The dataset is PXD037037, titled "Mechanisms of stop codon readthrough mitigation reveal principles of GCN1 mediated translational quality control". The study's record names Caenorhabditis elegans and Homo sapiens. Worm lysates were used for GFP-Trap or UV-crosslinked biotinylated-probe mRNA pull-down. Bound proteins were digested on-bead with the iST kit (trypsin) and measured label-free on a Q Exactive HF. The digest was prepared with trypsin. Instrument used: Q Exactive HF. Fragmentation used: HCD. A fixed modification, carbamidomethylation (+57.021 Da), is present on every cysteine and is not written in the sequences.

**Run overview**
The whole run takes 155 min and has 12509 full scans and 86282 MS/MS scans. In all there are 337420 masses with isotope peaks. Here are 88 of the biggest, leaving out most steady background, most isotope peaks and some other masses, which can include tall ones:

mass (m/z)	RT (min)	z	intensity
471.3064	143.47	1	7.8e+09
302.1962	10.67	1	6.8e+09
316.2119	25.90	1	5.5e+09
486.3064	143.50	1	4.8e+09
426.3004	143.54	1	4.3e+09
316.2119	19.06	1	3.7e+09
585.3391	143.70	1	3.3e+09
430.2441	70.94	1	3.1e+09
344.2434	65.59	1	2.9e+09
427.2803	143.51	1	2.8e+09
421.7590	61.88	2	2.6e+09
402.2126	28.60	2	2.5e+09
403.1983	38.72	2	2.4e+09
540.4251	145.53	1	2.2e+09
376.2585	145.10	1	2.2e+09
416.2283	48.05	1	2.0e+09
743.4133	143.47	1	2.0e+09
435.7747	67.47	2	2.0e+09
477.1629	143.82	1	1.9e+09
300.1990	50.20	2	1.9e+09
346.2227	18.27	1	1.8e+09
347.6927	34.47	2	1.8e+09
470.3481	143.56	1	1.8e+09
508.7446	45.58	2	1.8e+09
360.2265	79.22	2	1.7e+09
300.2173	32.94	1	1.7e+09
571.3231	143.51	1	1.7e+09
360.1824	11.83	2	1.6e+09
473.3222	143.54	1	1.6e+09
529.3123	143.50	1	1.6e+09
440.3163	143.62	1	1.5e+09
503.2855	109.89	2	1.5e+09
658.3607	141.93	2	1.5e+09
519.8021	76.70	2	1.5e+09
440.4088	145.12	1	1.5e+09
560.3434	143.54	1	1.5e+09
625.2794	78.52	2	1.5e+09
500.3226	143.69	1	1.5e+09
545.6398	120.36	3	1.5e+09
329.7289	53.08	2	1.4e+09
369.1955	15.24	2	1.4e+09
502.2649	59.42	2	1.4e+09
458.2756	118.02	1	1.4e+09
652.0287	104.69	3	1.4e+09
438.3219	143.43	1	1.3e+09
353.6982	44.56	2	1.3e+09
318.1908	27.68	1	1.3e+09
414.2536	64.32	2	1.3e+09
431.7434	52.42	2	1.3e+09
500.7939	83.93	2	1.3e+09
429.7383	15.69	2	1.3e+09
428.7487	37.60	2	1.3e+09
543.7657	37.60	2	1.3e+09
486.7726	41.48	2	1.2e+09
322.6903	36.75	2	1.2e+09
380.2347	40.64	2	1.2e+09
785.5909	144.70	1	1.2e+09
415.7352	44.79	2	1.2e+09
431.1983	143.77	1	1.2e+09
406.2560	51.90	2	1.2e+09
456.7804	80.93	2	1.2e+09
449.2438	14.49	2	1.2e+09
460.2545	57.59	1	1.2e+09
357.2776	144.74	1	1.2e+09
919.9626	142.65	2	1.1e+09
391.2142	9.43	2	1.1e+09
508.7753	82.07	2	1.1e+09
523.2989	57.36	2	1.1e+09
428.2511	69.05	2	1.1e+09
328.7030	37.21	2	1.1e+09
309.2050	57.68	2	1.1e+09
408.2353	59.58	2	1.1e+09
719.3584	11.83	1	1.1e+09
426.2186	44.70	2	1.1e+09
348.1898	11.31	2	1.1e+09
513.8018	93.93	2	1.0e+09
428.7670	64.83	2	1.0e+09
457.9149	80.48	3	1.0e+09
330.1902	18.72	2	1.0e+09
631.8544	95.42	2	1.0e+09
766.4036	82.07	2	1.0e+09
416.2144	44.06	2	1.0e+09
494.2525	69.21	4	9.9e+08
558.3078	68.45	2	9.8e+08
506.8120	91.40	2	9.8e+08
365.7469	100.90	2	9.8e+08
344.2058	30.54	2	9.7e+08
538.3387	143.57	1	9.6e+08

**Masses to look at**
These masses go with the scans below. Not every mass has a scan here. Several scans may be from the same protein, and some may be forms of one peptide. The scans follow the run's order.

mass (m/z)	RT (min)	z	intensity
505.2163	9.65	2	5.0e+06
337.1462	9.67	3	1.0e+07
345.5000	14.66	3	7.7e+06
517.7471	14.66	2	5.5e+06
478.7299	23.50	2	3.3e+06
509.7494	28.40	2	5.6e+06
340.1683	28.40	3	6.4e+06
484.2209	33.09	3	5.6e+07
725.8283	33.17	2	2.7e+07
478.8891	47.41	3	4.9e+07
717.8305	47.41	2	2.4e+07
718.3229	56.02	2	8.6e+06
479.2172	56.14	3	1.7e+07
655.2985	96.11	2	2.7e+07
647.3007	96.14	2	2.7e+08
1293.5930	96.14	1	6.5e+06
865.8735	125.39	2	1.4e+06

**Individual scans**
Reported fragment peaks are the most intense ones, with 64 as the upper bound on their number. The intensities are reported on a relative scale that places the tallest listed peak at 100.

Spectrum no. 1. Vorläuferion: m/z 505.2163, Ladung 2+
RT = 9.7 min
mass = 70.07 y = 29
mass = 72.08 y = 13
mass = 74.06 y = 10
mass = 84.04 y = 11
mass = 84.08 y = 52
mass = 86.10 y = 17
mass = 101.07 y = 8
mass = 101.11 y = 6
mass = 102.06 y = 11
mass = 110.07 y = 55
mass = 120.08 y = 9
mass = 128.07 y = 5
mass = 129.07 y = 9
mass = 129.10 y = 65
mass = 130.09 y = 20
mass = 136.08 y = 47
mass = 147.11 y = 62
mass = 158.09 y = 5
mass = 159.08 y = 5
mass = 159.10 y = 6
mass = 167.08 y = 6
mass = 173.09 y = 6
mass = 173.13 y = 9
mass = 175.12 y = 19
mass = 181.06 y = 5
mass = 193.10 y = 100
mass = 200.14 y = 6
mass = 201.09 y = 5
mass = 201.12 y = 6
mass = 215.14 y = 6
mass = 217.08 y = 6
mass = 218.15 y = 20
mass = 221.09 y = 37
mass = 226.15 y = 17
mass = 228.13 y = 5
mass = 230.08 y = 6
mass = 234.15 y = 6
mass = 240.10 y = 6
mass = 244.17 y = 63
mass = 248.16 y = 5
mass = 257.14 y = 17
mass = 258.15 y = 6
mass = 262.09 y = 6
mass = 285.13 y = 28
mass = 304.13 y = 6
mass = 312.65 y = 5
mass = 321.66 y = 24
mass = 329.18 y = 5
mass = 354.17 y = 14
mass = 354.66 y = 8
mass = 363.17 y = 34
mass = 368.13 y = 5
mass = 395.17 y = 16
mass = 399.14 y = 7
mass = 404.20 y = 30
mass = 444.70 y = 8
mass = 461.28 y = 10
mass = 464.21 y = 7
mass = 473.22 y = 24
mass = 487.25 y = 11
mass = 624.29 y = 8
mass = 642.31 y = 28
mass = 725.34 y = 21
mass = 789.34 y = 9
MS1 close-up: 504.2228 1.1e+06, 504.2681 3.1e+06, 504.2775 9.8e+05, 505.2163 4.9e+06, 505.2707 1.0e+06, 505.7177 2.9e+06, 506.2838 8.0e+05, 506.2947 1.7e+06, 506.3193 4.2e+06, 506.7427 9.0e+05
Matches:
1. GYM(ox)HTCPK, 98%
Protein: Mitochondrial cytochrome c oxidase subunit VIc/VIIs domain-containing protein (CELE_Y111B2A.2, Q9BHL9)
Assigned peaks: 147.11 is y1, 244.17 is y2, 404.20 is y3, 642.31 is y5, 321.66 is y5^2, 789.34 is y6, 395.17 is y6^2, 221.09 is b2, 368.13 is b3, 129.10 is y1-H2O, 130.09 is y1-NH3, 226.15 is y2-H2O, 624.29 is y5-H2O, 312.65 is y5-H2O^2, 725.34 is y6-CH4SO, 363.17 is y6-CH4SO^2, 304.13 is b3-CH4SO, 193.10 is a2, 473.22 is prec-CH4SO^2, 262.09 is internal TC, 399.14 is internal HTC, 70.07 is imm P, 74.06 is imm T, 84.08 is imm K-NH3, 101.11 is imm K, 110.07 is imm H, 136.08 is imm Y

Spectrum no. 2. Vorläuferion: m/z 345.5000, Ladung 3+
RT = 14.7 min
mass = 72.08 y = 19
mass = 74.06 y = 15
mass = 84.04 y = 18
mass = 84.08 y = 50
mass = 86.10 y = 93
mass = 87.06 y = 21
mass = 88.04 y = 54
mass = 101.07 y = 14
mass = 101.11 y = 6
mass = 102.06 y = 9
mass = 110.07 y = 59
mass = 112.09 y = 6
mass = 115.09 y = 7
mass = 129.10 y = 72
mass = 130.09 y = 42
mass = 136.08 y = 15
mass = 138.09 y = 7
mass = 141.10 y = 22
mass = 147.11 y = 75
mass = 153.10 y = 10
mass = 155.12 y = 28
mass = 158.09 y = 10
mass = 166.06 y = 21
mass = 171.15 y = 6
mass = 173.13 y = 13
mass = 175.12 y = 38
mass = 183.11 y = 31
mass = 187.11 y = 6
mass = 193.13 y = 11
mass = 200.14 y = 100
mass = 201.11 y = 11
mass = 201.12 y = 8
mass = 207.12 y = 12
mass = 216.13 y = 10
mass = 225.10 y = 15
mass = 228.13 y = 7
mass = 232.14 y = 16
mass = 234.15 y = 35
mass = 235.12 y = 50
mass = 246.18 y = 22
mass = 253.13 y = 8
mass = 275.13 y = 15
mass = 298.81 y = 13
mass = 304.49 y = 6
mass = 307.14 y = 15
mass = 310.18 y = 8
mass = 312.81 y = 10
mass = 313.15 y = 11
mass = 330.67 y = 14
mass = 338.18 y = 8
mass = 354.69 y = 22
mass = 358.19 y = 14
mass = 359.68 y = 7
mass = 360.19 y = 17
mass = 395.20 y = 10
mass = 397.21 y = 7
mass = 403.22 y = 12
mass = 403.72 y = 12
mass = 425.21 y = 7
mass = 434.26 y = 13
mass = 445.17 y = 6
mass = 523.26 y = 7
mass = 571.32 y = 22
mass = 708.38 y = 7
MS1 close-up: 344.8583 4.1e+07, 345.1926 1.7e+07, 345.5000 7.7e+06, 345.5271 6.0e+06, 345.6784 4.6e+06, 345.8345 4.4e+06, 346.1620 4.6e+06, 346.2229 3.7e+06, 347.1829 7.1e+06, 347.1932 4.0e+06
Matches:
1. NM(ox)LHQYGR, 95%
Protein: a variant or close relative of Mitochondrial cytochrome c oxidase subunit VIc/VIIs domain-containing protein (CELE_Y111B2A.2, Q9BHL9)
Assigned peaks: 175.12 is y1, 232.14 is y2, 395.20 is y3, 523.26 is y4, 330.67 is y5^2, 158.09 is y1-NH3, 87.06 is a1, 84.04 is imm Q-NH3, 86.10 is imm L/I, 101.07 is imm Q, 110.07 is imm H, 112.09 is imm R-NH3, 136.08 is imm Y

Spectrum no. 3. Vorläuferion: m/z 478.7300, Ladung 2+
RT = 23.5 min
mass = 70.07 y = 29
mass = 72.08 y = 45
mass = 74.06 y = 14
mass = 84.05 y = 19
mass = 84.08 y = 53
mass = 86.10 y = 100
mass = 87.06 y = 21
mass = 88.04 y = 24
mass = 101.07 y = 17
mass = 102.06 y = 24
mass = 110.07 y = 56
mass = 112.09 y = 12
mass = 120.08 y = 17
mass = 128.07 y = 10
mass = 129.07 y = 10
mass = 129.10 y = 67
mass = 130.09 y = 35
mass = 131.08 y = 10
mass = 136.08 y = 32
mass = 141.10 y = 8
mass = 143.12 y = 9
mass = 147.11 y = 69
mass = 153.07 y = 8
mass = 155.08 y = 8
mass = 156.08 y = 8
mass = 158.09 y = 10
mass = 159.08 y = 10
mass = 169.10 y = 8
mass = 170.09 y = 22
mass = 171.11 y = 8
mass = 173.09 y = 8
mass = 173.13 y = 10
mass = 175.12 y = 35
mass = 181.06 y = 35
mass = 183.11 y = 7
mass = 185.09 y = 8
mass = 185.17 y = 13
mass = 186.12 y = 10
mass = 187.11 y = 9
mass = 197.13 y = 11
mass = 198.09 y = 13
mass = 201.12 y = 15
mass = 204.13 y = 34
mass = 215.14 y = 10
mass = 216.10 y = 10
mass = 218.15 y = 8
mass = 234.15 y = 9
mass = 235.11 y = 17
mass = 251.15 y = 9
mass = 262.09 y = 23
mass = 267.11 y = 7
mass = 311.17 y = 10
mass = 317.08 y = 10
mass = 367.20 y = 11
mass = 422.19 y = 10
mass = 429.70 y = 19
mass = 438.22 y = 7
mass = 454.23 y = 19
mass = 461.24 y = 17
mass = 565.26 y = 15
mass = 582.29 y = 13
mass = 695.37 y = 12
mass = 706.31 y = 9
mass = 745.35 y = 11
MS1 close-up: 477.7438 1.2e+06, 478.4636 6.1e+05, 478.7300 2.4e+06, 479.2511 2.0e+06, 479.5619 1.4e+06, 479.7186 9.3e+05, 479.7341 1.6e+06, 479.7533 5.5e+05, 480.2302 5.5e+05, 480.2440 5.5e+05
Matches:
1. NM(ox)LQSYGK, 99%
Protein: Mitochondrial cytochrome c oxidase subunit VIc/VIIs domain-containing protein (CELE_Y111B2A.2, Q9BHL9)
Assigned peaks: 147.11 is y1, 204.13 is y2, 367.20 is y3, 454.23 is y4, 582.29 is y5, 695.37 is y6, 262.09 is b2, 129.10 is y1-H2O, 130.09 is y1-NH3, 186.12 is y2-H2O, 187.11 is y2-NH3, 565.26 is y5-NH3, 198.09 is b2-CH4SO, 311.17 is b3-CH4SO, 87.06 is a1, 84.05 is imm Q-NH3, 84.08 is imm K-NH3, 86.10 is imm L/I, 101.07 is imm Q, 136.08 is imm Y

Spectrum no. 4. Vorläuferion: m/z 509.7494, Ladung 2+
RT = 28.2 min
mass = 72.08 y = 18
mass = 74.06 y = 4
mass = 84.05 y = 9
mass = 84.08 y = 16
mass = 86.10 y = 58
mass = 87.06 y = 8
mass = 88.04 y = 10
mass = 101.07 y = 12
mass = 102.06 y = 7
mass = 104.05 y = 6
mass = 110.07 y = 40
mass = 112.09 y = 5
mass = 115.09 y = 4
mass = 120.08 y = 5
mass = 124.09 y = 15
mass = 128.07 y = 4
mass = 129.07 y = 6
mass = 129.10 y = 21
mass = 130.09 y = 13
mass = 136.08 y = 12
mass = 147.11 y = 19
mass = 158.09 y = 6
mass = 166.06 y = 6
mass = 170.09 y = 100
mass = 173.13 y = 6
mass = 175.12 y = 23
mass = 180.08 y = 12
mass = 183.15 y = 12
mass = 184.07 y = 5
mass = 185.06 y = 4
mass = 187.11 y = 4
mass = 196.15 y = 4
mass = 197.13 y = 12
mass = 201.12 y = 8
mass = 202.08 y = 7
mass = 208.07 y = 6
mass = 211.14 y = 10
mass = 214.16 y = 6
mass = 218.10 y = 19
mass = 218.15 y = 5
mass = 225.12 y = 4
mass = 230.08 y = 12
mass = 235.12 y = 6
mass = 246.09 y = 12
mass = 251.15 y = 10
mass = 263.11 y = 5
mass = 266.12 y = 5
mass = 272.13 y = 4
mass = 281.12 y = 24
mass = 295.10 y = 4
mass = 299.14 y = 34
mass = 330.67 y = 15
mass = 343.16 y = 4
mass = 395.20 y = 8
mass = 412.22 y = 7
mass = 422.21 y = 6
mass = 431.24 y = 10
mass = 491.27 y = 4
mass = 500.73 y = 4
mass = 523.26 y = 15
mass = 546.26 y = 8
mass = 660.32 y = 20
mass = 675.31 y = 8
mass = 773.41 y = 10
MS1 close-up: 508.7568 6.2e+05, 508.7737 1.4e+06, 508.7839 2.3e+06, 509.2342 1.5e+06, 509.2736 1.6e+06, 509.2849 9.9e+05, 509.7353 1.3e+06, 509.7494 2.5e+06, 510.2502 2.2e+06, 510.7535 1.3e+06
Relative to scan 2, this peptide measures about 15.99 Da lighter. The peaks in common include scan 2's y1, y3, y4 and y5^2.
Matches:
1. NMLHQYGR, 99%
Protein: a variant or close relative of Mitochondrial cytochrome c oxidase subunit VIc/VIIs domain-containing protein (CELE_Y111B2A.2, Q9BHL9)
Assigned peaks: 175.12 is y1, 395.20 is y3, 523.26 is y4, 660.32 is y5, 330.67 is y5^2, 773.41 is y6, 246.09 is b2, 158.09 is y1-NH3, 87.06 is a1, 218.10 is a2, 84.05 is imm Q-NH3, 86.10 is imm L/I, 101.07 is imm Q, 104.05 is imm M, 110.07 is imm H, 112.09 is imm R-NH3, 136.08 is imm Y
Looks chimeric with: NDLEDAANR, 2+, precursor 509.23. Ions: 230.08 is b2, 343.16 is b3, 431.24 is y4, 546.26 is y5, 675.31 is y6

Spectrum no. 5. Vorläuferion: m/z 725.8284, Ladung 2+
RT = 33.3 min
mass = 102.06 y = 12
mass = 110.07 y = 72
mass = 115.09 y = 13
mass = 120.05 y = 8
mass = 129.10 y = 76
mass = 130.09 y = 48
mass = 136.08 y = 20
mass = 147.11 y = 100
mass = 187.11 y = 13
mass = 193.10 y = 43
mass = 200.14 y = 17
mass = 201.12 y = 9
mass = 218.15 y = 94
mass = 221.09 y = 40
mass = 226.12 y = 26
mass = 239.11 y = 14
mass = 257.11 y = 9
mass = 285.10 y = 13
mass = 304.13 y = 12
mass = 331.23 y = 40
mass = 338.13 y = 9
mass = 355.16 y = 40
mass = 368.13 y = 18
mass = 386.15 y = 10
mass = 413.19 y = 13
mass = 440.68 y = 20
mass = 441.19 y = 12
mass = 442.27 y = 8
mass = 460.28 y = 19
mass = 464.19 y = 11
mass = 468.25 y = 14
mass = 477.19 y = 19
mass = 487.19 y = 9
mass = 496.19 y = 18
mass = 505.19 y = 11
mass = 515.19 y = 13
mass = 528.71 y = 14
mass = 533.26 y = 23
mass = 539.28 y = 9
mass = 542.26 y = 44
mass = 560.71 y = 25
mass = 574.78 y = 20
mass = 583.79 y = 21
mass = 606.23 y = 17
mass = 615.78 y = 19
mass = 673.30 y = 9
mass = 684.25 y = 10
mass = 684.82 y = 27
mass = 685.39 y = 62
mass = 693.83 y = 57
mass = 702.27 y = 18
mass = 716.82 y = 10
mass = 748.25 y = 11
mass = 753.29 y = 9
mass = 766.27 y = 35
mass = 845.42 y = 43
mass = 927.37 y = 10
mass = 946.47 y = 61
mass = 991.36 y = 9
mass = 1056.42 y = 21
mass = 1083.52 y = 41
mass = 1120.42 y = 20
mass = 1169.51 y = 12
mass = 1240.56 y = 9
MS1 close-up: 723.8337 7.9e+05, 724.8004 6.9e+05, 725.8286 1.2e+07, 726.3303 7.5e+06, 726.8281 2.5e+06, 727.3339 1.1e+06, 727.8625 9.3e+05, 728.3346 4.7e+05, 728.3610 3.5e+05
Matches:
1. GYM(ox)HTCPQELAK, 99%
Protein: a variant or close relative of Mitochondrial cytochrome c oxidase subunit VIc/VIIs domain-containing protein (CELE_Y111B2A.2, Q9BHL9)
Assigned peaks: 147.11 is y1, 218.15 is y2, 331.23 is y3, 460.28 is y4, 685.39 is y6, 845.42 is y7, 946.47 is y8, 1083.52 is y9, 542.26 is y9^2, 615.78 is y10^2, 221.09 is b2, 368.13 is b3, 505.19 is b4, 606.23 is b5, 766.27 is b6, 496.19 is b8^2, 1120.42 is b9, 560.71 is b9^2, 129.10 is y1-H2O, 130.09 is y1-NH3, 200.14 is y2-H2O, 201.12 is y2-NH3, 442.27 is y4-H2O, 533.26 is y9-H2O^2, 583.79 is y10-CH4SO^2, 304.13 is b3-CH4SO, 441.19 is b4-CH4SO, 702.27 is b6-CH4SO, 748.25 is b6-H2O, 487.19 is b8-H2O^2, 1056.42 is b9-CH4SO, 193.10 is a2, 477.19 is a4, 693.83 is prec-CH4SO^2, 716.82 is prec-H2O^2, 226.12 is internal PQ, 239.11 is internal HT, 257.11 is internal M(ox)H-CO, 285.10 is internal M(ox)H, 355.16 is internal PQE, 386.15 is internal M(ox)HT, 468.25 is internal PQEL, 515.19 is internal CPQE, 539.28 is internal PQELA, 102.06 is imm E, 110.07 is imm H, 136.08 is imm Y

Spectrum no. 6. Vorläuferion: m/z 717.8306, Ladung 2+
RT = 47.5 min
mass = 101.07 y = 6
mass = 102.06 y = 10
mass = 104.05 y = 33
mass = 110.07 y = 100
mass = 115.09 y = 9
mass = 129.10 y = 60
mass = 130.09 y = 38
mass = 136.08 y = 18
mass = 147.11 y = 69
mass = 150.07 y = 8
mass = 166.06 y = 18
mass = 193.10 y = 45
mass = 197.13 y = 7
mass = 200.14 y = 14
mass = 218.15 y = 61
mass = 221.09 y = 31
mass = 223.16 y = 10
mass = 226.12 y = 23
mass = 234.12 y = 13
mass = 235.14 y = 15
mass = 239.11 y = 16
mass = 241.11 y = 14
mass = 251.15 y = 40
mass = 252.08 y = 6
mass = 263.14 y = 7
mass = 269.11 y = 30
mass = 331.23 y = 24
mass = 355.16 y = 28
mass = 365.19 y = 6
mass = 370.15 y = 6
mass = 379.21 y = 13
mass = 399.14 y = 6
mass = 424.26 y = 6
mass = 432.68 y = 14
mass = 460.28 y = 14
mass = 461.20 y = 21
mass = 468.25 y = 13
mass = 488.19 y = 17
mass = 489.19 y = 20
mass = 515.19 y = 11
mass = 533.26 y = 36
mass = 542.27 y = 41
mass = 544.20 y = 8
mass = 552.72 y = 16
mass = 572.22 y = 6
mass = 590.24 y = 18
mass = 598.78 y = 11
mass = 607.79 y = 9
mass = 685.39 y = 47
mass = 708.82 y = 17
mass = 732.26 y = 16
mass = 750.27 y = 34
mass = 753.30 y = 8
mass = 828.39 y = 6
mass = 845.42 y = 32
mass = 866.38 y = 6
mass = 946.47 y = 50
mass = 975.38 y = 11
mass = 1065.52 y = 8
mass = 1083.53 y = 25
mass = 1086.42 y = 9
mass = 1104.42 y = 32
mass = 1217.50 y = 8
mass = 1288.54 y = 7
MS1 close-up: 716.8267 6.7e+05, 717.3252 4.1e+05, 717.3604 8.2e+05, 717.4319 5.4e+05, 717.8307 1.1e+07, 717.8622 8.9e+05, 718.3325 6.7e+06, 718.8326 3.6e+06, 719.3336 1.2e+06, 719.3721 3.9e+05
Compared with scan 5, the neutral mass is about 16.00 Da lighter. Recurring here: scan 5's y2, y3, y4, y6, y7, y8, y9 and y9^2. Moved by the same mass, divided by the ion's charge: scan 5's b4 to 489.19, b5 to 590.24, b6 to 750.27, b8^2 to 488.19, b9 to 1104.42.
Matches:
1. GYMHTCPQELAK, 99%
Protein: a variant or close relative of Mitochondrial cytochrome c oxidase subunit VIc/VIIs domain-containing protein (CELE_Y111B2A.2, Q9BHL9)
Assigned peaks: 147.11 is y1, 218.15 is y2, 331.23 is y3, 460.28 is y4, 685.39 is y6, 845.42 is y7, 946.47 is y8, 1083.53 is y9, 542.27 is y9^2, 607.79 is y10^2, 221.09 is b2, 489.19 is b4, 590.24 is b5, 750.27 is b6, 975.38 is b8, 488.19 is b8^2, 1104.42 is b9, 552.72 is b9^2, 1217.50 is b10, 1288.54 is b11, 129.10 is y1-H2O, 130.09 is y1-NH3, 200.14 is y2-H2O, 828.39 is y7-NH3, 1065.52 is y9-H2O, 533.26 is y9-H2O^2, 598.78 is y10-H2O^2, 732.26 is b6-H2O, 1086.42 is b9-H2O, 544.20 is b9-NH3^2, 193.10 is a2, 461.20 is a4, 708.82 is prec-H2O^2, 226.12 is internal PQ, 239.11 is internal HT, 241.11 is internal MH-CO, 269.11 is internal MH, 355.16 is internal PQE, 370.15 is internal MHT, 399.14 is internal HTC, 468.25 is internal PQEL, 515.19 is internal CPQE, 101.07 is imm Q, 102.06 is imm E, 104.05 is imm M, 110.07 is imm H, 136.08 is imm Y

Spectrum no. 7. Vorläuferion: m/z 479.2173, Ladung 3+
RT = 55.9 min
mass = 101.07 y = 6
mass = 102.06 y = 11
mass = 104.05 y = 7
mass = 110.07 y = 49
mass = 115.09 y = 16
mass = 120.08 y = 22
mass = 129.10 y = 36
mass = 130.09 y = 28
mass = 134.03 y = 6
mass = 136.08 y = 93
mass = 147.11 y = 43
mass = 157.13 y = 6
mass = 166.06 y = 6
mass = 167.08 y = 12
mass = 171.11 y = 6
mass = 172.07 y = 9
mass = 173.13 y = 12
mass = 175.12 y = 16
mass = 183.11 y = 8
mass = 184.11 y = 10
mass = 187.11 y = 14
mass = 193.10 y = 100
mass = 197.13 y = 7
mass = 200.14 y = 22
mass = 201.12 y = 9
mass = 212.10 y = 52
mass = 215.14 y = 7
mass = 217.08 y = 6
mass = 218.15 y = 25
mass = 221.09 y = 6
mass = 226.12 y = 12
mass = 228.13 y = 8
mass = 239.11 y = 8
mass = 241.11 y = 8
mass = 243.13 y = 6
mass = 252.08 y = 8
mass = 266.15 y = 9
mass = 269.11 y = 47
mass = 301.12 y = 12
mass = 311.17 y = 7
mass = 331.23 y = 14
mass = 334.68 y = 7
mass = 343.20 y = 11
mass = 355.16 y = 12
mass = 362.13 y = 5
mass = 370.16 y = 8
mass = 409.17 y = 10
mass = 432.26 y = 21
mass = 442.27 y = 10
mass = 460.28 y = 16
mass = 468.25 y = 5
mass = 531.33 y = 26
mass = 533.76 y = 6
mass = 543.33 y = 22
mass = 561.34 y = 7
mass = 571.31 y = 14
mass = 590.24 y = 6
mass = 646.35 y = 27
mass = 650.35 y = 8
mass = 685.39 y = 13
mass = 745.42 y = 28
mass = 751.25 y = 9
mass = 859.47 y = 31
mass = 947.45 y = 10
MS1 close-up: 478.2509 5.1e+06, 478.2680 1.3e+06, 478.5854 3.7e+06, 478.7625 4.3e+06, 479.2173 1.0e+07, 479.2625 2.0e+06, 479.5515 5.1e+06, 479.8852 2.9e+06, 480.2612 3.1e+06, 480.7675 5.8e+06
Matches: unassigned

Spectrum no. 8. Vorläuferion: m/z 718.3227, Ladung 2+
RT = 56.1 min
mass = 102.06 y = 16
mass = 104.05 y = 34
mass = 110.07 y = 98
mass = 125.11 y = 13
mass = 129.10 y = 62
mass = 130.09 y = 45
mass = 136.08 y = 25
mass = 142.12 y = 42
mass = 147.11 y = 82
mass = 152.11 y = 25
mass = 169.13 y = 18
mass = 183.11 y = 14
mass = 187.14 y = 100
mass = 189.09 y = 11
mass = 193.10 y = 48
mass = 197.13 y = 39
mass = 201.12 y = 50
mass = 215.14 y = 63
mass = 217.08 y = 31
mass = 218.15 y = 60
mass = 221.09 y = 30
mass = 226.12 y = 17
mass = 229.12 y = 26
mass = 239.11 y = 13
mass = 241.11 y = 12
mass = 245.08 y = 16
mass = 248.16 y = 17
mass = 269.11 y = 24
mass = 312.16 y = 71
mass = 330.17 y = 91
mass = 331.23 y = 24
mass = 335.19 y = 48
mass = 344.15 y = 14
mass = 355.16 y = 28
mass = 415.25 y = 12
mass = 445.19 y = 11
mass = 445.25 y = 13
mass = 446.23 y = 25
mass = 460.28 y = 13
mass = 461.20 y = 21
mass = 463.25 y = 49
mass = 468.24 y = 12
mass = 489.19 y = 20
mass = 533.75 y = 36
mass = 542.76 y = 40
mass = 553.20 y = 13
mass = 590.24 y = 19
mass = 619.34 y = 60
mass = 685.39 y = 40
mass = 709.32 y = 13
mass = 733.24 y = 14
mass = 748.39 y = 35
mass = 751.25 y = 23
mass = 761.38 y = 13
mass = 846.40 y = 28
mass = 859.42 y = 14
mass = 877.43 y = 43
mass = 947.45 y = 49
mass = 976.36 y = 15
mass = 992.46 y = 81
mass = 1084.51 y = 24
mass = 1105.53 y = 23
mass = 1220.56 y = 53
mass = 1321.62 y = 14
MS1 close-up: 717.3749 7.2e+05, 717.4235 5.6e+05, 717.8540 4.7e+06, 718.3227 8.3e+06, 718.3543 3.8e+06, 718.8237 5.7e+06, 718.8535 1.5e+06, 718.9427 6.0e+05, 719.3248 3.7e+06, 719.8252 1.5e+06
Relative to scan 6, this peptide measures about 0.98 Da heavier. Shared peaks include scan 6's b2, b4, b5, y1, y2, y3 and y4. Shifted by that mass, divided by the ion's charge: that scan's b8 to 976.36, b9^2 to 553.20, y7 to 846.40, y8 to 947.45, y9 to 1084.51.
Matches:
1. GYMHTCPQ(deam)ELAK, 85%
2. other, 15%
Protein: a variant or close relative of Mitochondrial cytochrome c oxidase subunit VIc/VIIs domain-containing protein (CELE_Y111B2A.2, Q9BHL9)
Assigned peaks: 147.11 is y1, 218.15 is y2, 331.23 is y3, 460.28 is y4, 846.40 is y7, 947.45 is y8, 1084.51 is y9, 542.76 is y9^2, 221.09 is b2, 489.19 is b4, 590.24 is b5, 976.36 is b8, 553.20 is b9^2, 129.10 is y1-H2O, 130.09 is y1-NH3, 201.12 is y2-NH3, 533.75 is y9-H2O^2, 193.10 is a2, 461.20 is a4, 709.32 is prec-H2O^2, 102.06 is imm E, 104.05 is imm M, 110.07 is imm H, 136.08 is imm Y

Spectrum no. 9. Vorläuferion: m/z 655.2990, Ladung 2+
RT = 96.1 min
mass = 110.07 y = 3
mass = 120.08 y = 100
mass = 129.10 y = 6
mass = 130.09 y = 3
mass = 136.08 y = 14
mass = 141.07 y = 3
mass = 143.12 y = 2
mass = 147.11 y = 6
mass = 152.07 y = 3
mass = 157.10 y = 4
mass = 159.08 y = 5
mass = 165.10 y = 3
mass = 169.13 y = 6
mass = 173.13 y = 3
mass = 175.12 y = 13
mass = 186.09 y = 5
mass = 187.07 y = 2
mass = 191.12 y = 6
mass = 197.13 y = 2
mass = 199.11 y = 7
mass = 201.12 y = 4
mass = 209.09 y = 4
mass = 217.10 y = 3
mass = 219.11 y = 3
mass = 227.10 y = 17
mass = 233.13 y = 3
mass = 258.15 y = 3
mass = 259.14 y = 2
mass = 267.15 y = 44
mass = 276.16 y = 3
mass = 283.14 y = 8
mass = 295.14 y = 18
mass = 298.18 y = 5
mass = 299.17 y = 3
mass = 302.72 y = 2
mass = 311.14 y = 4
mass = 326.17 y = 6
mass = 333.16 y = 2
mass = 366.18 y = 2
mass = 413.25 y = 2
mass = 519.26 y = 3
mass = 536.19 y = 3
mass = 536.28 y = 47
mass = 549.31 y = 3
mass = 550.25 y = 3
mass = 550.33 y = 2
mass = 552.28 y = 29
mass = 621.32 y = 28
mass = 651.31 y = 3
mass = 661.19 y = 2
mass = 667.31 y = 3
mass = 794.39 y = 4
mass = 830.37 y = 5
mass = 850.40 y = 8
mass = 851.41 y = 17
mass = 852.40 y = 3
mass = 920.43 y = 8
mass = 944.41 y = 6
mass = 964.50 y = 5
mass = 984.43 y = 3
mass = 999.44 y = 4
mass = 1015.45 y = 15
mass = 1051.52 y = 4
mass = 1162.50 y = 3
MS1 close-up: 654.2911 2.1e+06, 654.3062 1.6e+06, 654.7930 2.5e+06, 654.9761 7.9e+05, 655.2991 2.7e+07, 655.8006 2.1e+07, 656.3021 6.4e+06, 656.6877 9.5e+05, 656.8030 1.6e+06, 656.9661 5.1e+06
Matches:
1. FFANYDP(ox)YTR, 35%
2. other, 65%
Protein: Mitochondrial cytochrome c oxidase subunit VIc/VIIs domain-containing protein (CELE_Y111B2A.2, Q9BHL9), if the peptide is right
Assigned peaks: 175.12 is y1, 276.16 is y2, 552.28 is y4, 830.37 is y6, 944.41 is y7, 1015.45 is y8, 295.14 is b2, 366.18 is b3, 259.14 is y2-NH3, 267.15 is a2, 186.09 is internal AN, 191.12 is internal FA-CO, 219.11 is internal FA, 333.16 is internal FAN, 120.08 is imm F, 136.08 is imm Y

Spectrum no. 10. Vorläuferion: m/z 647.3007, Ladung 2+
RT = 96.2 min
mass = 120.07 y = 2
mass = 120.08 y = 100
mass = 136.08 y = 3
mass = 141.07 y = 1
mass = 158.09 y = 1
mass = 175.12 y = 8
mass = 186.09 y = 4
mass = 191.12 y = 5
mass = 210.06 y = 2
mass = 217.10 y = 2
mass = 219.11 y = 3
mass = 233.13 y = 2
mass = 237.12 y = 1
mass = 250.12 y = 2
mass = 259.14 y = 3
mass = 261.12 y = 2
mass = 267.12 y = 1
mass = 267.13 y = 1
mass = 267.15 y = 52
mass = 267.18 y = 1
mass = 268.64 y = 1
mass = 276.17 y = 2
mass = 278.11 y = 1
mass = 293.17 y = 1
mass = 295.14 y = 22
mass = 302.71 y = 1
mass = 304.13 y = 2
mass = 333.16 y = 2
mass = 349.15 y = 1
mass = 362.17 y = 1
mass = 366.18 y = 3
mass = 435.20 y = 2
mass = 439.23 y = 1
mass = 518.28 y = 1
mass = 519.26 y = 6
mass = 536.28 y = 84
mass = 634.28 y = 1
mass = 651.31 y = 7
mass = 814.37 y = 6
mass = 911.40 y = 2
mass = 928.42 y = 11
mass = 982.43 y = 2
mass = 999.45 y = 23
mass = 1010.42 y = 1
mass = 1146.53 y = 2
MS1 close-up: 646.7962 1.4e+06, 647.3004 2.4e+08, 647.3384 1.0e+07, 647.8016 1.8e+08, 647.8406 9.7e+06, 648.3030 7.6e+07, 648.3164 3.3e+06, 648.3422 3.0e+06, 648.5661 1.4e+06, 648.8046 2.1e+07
Matches:
1. FFANYDPYTR, 99%
Protein: Mitochondrial cytochrome c oxidase subunit VIc/VIIs domain-containing protein (CELE_Y111B2A.2, Q9BHL9)
Assigned peaks: 175.12 is y1, 276.17 is y2, 439.23 is y3, 536.28 is y4, 651.31 is y5, 814.37 is y6, 928.42 is y7, 999.45 is y8, 1146.53 is y9, 295.14 is b2, 366.18 is b3, 158.09 is y1-NH3, 259.14 is y2-NH3, 518.28 is y4-H2O, 519.26 is y4-NH3, 634.28 is y5-NH3, 911.40 is y7-NH3, 982.43 is y8-NH3, 267.15 is a2, 186.09 is internal AN, 191.12 is internal FA-CO, 219.11 is internal FA, 233.13 is internal PY-CO, 250.12 is internal NY-CO, 261.12 is internal PY, 278.11 is internal NY, 333.16 is internal FAN, 349.15 is internal ANY, 362.17 is internal PYT, 120.08 is imm F, 136.08 is imm Y

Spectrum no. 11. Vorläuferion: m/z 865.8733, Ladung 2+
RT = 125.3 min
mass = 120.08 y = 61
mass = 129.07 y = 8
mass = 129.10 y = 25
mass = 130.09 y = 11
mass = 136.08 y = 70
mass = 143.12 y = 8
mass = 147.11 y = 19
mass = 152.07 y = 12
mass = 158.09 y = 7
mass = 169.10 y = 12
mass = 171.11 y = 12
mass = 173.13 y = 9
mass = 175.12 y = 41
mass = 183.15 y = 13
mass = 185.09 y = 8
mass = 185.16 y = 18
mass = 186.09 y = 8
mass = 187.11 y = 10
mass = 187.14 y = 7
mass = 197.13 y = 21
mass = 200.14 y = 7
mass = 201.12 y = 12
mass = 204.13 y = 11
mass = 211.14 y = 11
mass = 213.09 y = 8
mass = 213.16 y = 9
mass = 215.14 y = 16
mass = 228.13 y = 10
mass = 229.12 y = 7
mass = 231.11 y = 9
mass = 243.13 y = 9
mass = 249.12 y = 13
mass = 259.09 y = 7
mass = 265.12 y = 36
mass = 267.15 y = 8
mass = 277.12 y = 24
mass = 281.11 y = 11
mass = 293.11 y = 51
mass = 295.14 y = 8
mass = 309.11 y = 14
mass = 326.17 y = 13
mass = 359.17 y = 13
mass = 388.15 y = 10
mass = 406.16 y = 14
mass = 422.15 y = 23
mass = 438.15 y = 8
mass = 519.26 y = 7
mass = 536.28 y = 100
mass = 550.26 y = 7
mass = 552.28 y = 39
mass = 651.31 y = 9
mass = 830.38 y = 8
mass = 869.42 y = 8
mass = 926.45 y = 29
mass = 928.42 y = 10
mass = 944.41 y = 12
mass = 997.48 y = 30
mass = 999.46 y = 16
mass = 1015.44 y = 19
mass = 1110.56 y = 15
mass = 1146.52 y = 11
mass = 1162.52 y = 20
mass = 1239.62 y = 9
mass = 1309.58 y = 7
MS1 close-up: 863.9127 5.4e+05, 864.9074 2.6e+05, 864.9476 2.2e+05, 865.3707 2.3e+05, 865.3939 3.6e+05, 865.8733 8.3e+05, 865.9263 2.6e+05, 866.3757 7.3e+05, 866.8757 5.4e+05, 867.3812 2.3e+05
Matches: unknown

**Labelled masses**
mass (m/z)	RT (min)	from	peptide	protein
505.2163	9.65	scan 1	GYM(ox)HTCPK	Mitochondrial cytochrome c oxidase subunit VIc/VIIs domain-containing protein (Q9BHL9)
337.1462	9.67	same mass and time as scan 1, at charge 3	GYM(ox)HTCPK	Mitochondrial cytochrome c oxidase subunit VIc/VIIs domain-containing protein (Q9BHL9)
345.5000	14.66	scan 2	NM(ox)LHQYGR	a variant or close relative of Mitochondrial cytochrome c oxidase subunit VIc/VIIs domain-containing protein (Q9BHL9)
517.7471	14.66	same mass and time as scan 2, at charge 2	NM(ox)LHQYGR	a variant or close relative of Mitochondrial cytochrome c oxidase subunit VIc/VIIs domain-containing protein (Q9BHL9)
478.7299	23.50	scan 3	NM(ox)LQSYGK	Mitochondrial cytochrome c oxidase subunit VIc/VIIs domain-containing protein (Q9BHL9)
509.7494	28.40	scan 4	NMLHQYGR	a variant or close relative of Mitochondrial cytochrome c oxidase subunit VIc/VIIs domain-containing protein (Q9BHL9)
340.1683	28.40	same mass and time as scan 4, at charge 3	NMLHQYGR	a variant or close relative of Mitochondrial cytochrome c oxidase subunit VIc/VIIs domain-containing protein (Q9BHL9)
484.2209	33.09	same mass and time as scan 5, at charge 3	GYM(ox)HTCPQELAK	a variant or close relative of Mitochondrial cytochrome c oxidase subunit VIc/VIIs domain-containing protein (Q9BHL9)
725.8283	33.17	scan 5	GYM(ox)HTCPQELAK	a variant or close relative of Mitochondrial cytochrome c oxidase subunit VIc/VIIs domain-containing protein (Q9BHL9)
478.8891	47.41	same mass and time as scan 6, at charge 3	GYMHTCPQELAK	a variant or close relative of Mitochondrial cytochrome c oxidase subunit VIc/VIIs domain-containing protein (Q9BHL9)
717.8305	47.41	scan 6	GYMHTCPQELAK	a variant or close relative of Mitochondrial cytochrome c oxidase subunit VIc/VIIs domain-containing protein (Q9BHL9)
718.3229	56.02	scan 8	GYMHTCPQ(deam)ELAK	a variant or close relative of Mitochondrial cytochrome c oxidase subunit VIc/VIIs domain-containing protein (Q9BHL9)
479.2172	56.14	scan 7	no label	-
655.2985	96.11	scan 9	FFANYDP(ox)YTR (only a guess)	Mitochondrial cytochrome c oxidase subunit VIc/VIIs domain-containing protein (Q9BHL9), if the peptide is right
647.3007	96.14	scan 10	FFANYDPYTR	Mitochondrial cytochrome c oxidase subunit VIc/VIIs domain-containing protein (Q9BHL9)
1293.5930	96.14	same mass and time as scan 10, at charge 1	FFANYDPYTR	Mitochondrial cytochrome c oxidase subunit VIc/VIIs domain-containing protein (Q9BHL9)
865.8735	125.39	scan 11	no label	-

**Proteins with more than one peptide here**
- Scans 1, 2, 3, 4, 5, 6, 8 and 10: 5 peptides of Mitochondrial cytochrome c oxidase subunit VIc/VIIs domain-containing protein (CELE_Y111B2A.2, Q9BHL9) or of its close relatives. Scan 9 may belong here too.